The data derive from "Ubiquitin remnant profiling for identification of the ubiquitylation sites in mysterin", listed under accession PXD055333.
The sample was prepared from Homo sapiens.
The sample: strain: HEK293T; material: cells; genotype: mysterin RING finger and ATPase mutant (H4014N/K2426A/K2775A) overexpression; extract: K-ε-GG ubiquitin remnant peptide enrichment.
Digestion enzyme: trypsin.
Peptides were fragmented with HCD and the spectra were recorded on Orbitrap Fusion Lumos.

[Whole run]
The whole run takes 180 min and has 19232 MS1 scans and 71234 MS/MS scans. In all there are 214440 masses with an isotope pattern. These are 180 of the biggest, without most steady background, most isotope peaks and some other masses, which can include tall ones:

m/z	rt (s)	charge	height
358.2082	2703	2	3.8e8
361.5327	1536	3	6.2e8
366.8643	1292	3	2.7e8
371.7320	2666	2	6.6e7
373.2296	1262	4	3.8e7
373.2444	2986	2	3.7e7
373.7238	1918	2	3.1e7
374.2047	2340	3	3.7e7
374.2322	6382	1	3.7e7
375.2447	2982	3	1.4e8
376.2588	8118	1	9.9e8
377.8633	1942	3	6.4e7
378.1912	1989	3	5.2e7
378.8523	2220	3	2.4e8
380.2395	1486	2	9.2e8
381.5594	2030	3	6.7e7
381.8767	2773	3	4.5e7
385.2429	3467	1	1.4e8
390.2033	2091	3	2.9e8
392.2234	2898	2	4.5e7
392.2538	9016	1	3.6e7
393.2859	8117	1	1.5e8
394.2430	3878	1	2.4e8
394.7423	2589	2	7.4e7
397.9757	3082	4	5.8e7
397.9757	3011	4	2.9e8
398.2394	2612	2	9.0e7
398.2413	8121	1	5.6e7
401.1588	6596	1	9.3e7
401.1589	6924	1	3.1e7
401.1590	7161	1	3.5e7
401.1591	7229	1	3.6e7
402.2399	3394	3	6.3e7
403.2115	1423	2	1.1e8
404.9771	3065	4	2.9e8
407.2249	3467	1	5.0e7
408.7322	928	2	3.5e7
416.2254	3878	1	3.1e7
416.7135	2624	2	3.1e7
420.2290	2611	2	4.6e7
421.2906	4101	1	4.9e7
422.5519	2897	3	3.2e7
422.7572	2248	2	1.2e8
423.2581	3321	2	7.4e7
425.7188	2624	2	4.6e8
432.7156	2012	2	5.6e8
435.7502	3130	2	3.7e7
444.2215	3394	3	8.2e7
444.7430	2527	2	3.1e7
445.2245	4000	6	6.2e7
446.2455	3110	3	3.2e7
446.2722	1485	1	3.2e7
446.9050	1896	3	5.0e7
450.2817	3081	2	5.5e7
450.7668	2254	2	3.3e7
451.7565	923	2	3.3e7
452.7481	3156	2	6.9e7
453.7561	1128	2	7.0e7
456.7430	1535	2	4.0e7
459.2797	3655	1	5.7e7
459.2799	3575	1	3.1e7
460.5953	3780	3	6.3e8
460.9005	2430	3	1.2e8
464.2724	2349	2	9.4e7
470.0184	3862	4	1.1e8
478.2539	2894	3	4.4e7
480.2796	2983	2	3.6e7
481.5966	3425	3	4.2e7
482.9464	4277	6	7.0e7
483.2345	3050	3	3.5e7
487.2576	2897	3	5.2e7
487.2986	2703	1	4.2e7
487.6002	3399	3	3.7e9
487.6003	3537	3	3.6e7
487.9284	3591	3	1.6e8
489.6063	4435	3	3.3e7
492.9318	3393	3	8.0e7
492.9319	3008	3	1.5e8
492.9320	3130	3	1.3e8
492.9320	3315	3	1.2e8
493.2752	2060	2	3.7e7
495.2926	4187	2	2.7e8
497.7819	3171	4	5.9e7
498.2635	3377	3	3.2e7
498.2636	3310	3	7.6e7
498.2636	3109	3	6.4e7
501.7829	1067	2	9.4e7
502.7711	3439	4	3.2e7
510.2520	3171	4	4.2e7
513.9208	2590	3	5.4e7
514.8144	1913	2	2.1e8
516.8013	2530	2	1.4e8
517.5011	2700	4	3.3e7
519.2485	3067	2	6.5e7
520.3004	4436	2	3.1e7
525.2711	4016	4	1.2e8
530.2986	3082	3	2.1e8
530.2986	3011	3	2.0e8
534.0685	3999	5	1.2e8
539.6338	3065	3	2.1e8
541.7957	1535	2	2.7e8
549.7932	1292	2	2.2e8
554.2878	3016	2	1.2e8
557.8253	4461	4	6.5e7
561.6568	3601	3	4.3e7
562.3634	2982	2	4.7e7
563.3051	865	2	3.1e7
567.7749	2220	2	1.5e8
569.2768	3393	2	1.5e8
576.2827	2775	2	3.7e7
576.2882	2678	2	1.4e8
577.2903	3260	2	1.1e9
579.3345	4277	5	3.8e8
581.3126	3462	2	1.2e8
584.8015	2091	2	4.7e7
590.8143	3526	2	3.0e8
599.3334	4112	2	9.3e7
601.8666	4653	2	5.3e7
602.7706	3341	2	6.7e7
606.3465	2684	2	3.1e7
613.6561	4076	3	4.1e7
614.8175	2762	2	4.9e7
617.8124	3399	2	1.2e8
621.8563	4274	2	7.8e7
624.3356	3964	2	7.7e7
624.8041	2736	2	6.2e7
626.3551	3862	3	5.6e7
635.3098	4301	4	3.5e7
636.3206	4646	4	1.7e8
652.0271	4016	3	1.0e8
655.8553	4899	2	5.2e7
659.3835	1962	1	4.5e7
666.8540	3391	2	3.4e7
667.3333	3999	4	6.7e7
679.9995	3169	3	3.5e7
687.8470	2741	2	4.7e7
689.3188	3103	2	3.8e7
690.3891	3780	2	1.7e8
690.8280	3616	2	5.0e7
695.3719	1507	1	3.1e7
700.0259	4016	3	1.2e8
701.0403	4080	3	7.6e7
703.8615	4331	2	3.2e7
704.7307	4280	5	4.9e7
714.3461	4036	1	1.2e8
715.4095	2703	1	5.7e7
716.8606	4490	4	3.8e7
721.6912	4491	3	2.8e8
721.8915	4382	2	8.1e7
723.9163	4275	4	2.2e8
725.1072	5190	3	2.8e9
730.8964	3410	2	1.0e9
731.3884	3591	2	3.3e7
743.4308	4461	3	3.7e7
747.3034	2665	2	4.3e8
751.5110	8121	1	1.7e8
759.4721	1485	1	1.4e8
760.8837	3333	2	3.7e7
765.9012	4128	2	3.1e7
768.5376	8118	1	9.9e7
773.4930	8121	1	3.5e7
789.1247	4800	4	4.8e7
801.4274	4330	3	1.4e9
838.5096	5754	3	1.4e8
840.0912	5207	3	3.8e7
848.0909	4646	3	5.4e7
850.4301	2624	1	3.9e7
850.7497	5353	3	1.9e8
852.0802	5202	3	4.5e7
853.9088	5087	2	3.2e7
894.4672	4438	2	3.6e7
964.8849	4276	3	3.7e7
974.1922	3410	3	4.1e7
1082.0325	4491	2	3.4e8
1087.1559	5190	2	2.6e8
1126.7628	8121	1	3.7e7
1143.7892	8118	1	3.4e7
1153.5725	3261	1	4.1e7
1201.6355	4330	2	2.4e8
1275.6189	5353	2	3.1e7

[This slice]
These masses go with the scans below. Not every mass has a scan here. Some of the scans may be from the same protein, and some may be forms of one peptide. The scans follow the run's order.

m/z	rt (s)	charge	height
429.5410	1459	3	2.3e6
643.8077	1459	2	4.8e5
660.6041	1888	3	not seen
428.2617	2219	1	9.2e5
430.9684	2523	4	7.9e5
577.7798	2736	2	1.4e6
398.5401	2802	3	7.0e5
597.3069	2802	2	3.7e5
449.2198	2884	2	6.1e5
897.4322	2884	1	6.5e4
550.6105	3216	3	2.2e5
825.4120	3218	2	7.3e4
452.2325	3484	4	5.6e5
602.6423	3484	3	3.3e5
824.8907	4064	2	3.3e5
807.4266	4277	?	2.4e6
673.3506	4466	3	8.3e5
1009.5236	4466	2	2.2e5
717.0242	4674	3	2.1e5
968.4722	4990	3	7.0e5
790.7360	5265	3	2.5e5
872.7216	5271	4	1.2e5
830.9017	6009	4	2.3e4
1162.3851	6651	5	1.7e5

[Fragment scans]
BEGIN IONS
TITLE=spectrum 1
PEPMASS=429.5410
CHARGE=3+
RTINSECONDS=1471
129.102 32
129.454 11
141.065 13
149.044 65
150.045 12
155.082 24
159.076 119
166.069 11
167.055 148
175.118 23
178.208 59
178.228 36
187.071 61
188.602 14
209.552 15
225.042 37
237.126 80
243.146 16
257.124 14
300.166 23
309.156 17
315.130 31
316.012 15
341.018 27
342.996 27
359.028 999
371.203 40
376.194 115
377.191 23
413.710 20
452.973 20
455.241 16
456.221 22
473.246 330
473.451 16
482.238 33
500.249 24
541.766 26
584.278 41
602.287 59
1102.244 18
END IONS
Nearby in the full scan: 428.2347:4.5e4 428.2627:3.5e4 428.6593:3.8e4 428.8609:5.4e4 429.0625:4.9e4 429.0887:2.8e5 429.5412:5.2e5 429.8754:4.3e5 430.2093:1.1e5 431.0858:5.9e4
Ranking:
* DAQAGK(+114.04)EPGGSR (prob. 0.99)
Fragment assignments: 175.118: y1, 376.194: y4, 188.602: y4^2, 473.246: y5, 237.126: y5^2, 602.287: y6, 187.071: b2, 315.130: b3, 456.221: b8^2, 455.241: y5-H2O, 584.278: y6-H2O, 413.710: y7-H2O^2, 541.766: y10-H2O^2, 159.076: a2, 257.124: internal-QAG, 371.203: internal-AGK(+114.04), 500.249: internal-AGK(+114.04)E

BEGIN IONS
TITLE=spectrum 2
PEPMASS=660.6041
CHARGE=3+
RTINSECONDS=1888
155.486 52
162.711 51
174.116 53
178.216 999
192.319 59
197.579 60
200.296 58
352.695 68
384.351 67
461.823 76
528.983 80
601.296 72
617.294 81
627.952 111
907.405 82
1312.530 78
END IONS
Ranking: no confident match

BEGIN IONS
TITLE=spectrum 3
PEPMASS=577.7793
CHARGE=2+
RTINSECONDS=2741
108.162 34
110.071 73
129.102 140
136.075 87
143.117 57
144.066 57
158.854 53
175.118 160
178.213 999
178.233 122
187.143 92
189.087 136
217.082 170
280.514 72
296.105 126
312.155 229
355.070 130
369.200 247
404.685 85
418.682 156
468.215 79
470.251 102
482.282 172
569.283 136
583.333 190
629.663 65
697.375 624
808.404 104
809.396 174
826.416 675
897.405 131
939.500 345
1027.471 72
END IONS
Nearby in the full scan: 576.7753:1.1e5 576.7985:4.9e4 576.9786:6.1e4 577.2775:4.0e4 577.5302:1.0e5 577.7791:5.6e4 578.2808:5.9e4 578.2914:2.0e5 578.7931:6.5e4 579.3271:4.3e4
Ranking: unassigned
Seems to contain ions of: DTLENTIGHR (2+, m/z 578.29): 175.118: y1, 217.082: b2, 369.200: y3, 482.282: y4, 583.333: y5, 697.375: y6, 826.416: y7, 939.500: y8

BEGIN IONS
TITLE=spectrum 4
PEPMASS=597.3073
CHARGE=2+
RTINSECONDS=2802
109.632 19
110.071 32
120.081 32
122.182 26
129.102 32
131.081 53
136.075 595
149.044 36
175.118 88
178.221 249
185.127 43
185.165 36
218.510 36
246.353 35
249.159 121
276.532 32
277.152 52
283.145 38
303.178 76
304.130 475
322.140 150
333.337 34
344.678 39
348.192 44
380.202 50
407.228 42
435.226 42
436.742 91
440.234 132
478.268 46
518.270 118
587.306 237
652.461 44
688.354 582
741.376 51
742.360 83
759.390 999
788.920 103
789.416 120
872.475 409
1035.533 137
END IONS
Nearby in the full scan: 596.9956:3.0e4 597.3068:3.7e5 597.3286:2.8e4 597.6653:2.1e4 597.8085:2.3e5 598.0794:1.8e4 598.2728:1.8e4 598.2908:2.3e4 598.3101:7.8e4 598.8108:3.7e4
Ranking:
* GTYLATFHQR (prob. 0.99)
Fragment assignments: 175.118: y1, 303.178: y2, 440.234: y3, 587.306: y4, 688.354: y5, 344.678: y5^2, 759.390: y6, 380.202: y6^2, 872.475: y7, 436.742: y7^2, 1035.533: y8, 518.270: y8^2, 322.140: b3, 435.226: b4, 741.376: y6-H2O, 742.360: y6-NH3, 304.130: b3-H2O, 131.081: a2, 407.228: a4, 185.127: internal-LA, 348.192: internal-YLA, 110.071: imm H, 120.081: imm F, 136.075: imm Y

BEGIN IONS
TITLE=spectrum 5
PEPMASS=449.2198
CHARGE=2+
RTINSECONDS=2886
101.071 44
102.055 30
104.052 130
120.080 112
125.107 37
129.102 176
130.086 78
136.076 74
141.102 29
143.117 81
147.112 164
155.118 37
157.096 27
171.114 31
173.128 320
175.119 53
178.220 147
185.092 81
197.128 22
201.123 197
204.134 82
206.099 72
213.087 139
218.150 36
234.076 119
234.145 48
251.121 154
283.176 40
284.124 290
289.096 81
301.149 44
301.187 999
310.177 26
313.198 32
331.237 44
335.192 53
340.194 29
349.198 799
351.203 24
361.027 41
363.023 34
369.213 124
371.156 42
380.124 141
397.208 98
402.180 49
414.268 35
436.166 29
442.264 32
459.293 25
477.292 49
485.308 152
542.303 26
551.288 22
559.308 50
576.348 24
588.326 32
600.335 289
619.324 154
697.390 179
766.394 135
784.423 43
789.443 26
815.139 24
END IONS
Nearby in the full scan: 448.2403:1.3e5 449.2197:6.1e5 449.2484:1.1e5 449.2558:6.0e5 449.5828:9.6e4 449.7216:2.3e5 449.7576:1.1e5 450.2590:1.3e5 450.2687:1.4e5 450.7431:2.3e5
Ranking:
* MFC(+57.02)QLAK (prob. 0.95)
Fragment assignments: 147.112: y1, 218.150: y2, 331.237: y3, 459.293: y4, 619.324: y5, 766.394: y6, 129.102: y1-H2O, 130.086: y1-NH3, 201.123: y2-NH3, 442.264: y4-NH3, 251.121: a2, 101.071: imm Q, 104.052: imm M, 120.080: imm F
Likely co-fragmented peptide: LSPDAIPGK (2+, m/z 449.26): 204.134: y2, 301.187: y3, 485.308: y5, 600.335: y6, 697.390: y7, 784.423: y8

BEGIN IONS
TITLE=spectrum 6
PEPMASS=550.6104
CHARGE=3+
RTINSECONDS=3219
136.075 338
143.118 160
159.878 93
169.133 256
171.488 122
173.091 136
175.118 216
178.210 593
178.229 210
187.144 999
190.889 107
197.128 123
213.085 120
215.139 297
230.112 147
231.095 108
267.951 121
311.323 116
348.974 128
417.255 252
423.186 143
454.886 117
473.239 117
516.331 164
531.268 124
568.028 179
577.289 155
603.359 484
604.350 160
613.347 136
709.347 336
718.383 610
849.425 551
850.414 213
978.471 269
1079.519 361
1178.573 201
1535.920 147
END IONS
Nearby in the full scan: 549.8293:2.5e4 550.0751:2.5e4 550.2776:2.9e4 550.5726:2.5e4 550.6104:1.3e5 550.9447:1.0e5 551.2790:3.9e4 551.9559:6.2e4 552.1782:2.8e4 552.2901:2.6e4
Ranking:
* TLQEVTEMDSVK(+114.04)R (prob. 0.99)
Fragment assignments: 175.118: y1, 417.255: y2, 516.331: y3, 603.359: y4, 718.383: y5, 849.425: y6, 978.471: y7, 1079.519: y8, 1178.573: y9, 215.139: b2, 709.347: y11-H2O^2, 197.128: b2-H2O, 187.144: a2

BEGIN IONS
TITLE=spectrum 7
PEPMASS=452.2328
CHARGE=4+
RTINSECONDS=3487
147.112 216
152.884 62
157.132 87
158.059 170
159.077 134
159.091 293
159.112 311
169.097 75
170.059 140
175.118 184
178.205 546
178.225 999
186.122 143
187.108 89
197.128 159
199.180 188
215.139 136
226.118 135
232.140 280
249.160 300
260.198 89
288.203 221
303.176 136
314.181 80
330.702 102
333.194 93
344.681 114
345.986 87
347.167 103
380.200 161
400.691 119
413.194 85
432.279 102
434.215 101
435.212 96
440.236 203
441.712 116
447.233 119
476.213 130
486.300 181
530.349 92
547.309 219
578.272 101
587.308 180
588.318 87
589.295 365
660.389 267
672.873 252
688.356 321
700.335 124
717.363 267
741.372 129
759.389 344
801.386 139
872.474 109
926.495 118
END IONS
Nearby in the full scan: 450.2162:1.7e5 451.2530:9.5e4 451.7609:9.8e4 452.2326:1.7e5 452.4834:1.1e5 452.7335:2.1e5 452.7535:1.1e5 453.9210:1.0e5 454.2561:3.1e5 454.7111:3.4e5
Against scan 4, this peptide measures about 612.30 Da heavier. The peaks in common include scan 4's y2, y3, y4, y5, y5^2, y6, y6^2 and y7.
Ranking:
* WSPK(+114.04)GTYLATFHQR (prob. 0.99)
Fragment assignments: 175.118: y1, 303.176: y2, 440.236: y3, 587.308: y4, 688.356: y5, 344.681: y5^2, 759.389: y6, 380.200: y6^2, 872.474: y7, 741.372: y6-H2O, 413.194: internal-FHQ, 159.091: imm W

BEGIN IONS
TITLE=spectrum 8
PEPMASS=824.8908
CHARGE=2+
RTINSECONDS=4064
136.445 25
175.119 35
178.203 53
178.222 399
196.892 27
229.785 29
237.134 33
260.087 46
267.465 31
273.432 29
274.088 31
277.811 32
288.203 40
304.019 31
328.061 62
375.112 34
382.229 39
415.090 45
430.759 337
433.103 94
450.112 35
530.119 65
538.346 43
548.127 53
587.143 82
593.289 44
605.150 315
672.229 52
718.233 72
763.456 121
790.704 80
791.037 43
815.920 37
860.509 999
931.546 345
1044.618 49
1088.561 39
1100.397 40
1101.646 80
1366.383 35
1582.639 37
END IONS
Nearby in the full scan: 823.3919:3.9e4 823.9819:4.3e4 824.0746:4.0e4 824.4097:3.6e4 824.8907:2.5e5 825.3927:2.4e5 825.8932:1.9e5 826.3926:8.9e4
Ranking:
* C(+39.99)SDSDGLAPPQHLIR (prob. 0.70)
Fragment assignments: 175.119: y1, 288.203: y2, 538.346: y4, 763.456: y6, 860.509: y7, 430.759: y7^2, 931.546: y8, 1101.646: y10, 433.103: b4, 548.127: b5, 605.150: b6, 718.233: b7, 328.061: b3-H2O, 415.090: b4-H2O, 530.119: b5-H2O, 587.143: b6-H2O, 260.087: internal-SDG, 375.112: internal-DSDG

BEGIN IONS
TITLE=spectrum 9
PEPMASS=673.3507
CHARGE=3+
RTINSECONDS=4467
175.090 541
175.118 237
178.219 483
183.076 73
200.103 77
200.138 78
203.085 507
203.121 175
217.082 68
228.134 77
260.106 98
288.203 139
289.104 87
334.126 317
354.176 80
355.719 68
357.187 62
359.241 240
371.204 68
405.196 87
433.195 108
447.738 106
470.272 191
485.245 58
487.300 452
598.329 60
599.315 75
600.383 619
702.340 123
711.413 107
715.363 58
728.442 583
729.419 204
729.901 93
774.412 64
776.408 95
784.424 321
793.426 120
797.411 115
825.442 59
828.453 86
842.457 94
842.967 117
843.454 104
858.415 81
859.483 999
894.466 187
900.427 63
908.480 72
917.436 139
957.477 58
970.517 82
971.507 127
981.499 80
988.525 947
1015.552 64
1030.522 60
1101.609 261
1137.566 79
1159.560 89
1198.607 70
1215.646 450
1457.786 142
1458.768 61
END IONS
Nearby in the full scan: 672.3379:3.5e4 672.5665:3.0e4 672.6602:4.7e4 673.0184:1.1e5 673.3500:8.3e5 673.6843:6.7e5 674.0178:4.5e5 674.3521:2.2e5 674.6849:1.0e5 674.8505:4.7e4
Ranking:
* AMMVQK(+114.04)NIEMQLQAIR (prob. 0.99)
Fragment assignments: 175.118: y1, 288.203: y2, 359.241: y3, 487.300: y4, 600.383: y5, 728.442: y6, 859.483: y7, 988.525: y8, 1101.609: y9, 1215.646: y10, 1457.786: y11, 793.426: y12^2, 842.967: y13^2, 908.480: y14^2, 203.085: b2, 334.126: b3, 433.195: b4, 917.436: b7, 1030.522: b8, 1159.560: b9, 470.272: y4-NH3, 711.413: y6-NH3, 842.457: y7-NH3, 970.517: y8-H2O, 971.507: y8-NH3, 784.424: y12-H2O^2, 175.090: a2, 405.196: a4, 200.103: internal-QA, 200.138: internal-VQ-CO, 228.134: internal-VQ, 260.106: internal-MQ, 357.187: internal-K(+114.04)N, 371.204: internal-QK(+114.04), 485.245: internal-QK(+114.04)N, 598.329: internal-QK(+114.04)NI, 599.315: internal-K(+114.04)NIE

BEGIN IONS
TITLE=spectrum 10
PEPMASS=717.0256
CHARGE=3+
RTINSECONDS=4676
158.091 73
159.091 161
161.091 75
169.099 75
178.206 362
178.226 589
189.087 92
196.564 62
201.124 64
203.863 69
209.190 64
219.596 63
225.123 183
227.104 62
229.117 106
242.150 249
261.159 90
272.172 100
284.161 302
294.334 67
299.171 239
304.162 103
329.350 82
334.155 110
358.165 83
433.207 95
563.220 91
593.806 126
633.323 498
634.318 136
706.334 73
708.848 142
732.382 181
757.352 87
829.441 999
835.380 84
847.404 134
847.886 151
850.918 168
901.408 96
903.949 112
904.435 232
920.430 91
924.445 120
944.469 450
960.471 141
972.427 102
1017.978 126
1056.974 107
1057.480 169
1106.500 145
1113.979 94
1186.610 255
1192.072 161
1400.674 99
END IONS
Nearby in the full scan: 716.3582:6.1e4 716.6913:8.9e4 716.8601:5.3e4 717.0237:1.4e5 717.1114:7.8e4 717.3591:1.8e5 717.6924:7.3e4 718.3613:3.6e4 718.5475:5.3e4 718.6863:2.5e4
Ranking:
* TSIFWNDVK(+114.04)DPVSIEER (prob. 0.99)
Fragment assignments: 304.162: y2, 433.207: y3, 633.323: y5, 732.382: y6, 829.441: y7, 944.469: y8, 1186.610: y9, 593.806: y9^2, 850.918: y13^2, 924.445: y14^2, 189.087: b2, 158.091: y1-NH3, 284.161: b3-H2O, 161.091: a2, 201.124: internal-SI, 261.159: internal-IF, 334.155: internal-FW, 159.091: imm W

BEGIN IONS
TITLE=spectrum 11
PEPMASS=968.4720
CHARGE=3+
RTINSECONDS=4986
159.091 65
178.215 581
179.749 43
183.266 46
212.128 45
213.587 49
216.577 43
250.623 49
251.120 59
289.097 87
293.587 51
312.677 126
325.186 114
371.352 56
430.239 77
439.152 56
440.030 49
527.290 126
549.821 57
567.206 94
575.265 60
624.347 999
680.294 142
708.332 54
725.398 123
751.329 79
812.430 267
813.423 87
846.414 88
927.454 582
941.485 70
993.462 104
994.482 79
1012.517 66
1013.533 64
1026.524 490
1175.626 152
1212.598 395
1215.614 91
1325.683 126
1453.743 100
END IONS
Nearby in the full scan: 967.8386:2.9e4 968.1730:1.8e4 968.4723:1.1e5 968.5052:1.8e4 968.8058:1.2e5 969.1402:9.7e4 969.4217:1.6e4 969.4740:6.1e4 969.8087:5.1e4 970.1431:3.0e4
Ranking:
* MFC(+57.02)QLAK(+114.04)TC(+57.02)PVQLWVDSTPPPGTR (prob. 0.99)
Fragment assignments: 430.239: y4, 527.290: y5, 624.347: y6, 312.677: y6^2, 725.398: y7, 812.430: y8, 927.454: y9, 1026.524: y10, 1212.598: y11, 1325.683: y12, 1453.743: y13, 439.152: b3, 567.206: b4, 680.294: b5, 751.329: b6, 993.462: b7, 846.414: b13^2, 251.120: a2, 289.097: internal-C(+57.02)Q, 325.186: internal-PVQ, 575.265: internal-AK(+114.04)TC(+57.02), 159.091: imm W

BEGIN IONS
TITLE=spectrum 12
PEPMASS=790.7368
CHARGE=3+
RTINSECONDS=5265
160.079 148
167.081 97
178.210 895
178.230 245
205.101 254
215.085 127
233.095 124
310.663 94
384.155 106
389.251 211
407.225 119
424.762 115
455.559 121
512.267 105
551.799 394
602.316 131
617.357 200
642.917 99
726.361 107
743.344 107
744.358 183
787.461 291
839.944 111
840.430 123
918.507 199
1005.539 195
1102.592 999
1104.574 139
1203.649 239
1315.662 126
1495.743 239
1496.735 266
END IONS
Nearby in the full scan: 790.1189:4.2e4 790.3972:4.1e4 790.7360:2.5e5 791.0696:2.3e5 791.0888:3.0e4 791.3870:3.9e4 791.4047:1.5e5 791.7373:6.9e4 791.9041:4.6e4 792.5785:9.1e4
Ranking:
* MTLDTLSIYETPSMGLLDK(+114.04)K (prob. 0.85)
Fragment assignments: 389.251: y2, 617.357: y4, 787.461: y6, 918.507: y7, 1005.539: y8, 1102.592: y9, 551.799: y9^2, 1203.649: y10, 1495.743: y12, 233.095: b2, 1315.662: y11-NH3, 215.085: b2-H2O, 744.358: b7-H2O, 205.101: a2, 1496.735: y12 M+1

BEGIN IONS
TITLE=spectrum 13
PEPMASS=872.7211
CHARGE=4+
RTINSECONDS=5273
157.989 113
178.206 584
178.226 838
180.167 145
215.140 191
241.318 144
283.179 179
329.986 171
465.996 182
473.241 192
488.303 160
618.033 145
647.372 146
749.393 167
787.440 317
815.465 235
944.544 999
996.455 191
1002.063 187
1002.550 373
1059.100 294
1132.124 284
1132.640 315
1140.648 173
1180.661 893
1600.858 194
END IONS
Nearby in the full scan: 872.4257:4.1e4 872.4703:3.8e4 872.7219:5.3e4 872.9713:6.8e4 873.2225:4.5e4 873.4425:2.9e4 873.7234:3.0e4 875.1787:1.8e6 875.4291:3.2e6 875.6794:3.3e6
Ranking: no peptide assigned

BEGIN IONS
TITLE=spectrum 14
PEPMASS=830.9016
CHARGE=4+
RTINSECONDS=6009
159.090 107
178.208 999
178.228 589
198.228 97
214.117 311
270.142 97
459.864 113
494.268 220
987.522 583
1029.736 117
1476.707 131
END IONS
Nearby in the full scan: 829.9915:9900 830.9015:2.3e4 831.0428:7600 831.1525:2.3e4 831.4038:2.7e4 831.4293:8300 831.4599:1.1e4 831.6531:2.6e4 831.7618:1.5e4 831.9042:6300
Ranking:
* VNLFTDFDKYMTISDEWDIPEK(+114.04)QPFK (prob. 0.45)
* VNLFTDFDKYMTISDEWDIPEKQPFK(+114.04) (prob. 0.15)
Fragment assignments (best match): 987.522: y7, 494.268: y7^2, 214.117: b2, 159.090: imm W

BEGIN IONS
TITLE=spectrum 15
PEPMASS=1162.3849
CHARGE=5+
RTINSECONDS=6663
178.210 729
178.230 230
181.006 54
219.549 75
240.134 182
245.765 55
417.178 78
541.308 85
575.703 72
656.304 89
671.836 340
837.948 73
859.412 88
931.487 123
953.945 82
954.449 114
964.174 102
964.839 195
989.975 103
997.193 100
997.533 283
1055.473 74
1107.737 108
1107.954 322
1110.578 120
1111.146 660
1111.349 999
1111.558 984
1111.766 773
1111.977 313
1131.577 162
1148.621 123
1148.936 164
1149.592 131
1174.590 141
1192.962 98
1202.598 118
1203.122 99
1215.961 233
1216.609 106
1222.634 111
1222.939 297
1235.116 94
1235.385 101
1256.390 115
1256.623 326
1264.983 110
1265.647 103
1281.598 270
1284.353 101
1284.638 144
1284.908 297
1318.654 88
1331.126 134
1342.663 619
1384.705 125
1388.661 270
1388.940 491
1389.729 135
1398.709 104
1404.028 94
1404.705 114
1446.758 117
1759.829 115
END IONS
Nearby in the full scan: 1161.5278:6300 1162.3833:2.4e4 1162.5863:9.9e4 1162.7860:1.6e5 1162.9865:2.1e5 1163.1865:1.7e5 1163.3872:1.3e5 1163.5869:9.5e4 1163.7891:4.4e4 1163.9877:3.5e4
Ranking: none found

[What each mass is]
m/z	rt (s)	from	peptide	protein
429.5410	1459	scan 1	DAQAGK(+114.04)EPGGSR	TP53
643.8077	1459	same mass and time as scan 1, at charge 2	DAQAGK(+114.04)EPGGSR	TP53
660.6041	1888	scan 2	unknown	-
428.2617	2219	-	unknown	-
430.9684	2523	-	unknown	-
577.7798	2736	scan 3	unknown	-
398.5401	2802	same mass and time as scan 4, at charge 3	GTYLATFHQR	EIF3B
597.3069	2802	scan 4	GTYLATFHQR	EIF3B
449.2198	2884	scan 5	MFC(+57.02)QLAK	TP53
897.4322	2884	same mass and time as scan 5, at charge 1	MFC(+57.02)QLAK	TP53
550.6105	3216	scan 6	TLQEVTEMDSVK(+114.04)R	EPPK1
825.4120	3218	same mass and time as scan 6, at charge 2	TLQEVTEMDSVK(+114.04)R	EPPK1
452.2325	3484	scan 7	WSPK(+114.04)GTYLATFHQR	EIF3B
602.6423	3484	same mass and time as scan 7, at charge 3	WSPK(+114.04)GTYLATFHQR	EIF3B
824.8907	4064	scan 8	C(+39.99)SDSDGLAPPQHLIR (uncertain)	TP53, if the peptide is right
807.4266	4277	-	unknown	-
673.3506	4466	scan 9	AMMVQK(+114.04)NIEMQLQAIR	CFAP36
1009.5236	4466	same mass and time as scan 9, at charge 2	AMMVQK(+114.04)NIEMQLQAIR	CFAP36
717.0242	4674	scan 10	TSIFWNDVK(+114.04)DPVSIEER	EIF3B
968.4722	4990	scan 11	MFC(+57.02)QLAK(+114.04)TC(+57.02)PVQLWVDSTPPPGTR	TP53
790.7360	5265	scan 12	MTLDTLSIYETPSMGLLDK(+114.04)K	EIF3B
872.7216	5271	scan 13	unknown	-
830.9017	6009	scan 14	VNLFTDFDKYMTISDEWDIPEK(+114.04)QPFK (only a guess)	EIF3B, if the peptide is right
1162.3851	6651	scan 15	unknown	-

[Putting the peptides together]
- Scans 1, 5 and 11: 3 peptides of Cellular tumor antigen p53 (TP53, P04637). These scans cover residues 133-156 and 352-363 of its 393 residues. Scan 8 may belong here too.
- Scans 4, 7, 10 and 12: 4 peptides of Eukaryotic translation initiation factor 3 subunit B (EIF3B, P55884). These scans cover residues 316-332, 342-355 and 441-460 of its 814 residues. Scan 14 may belong here too.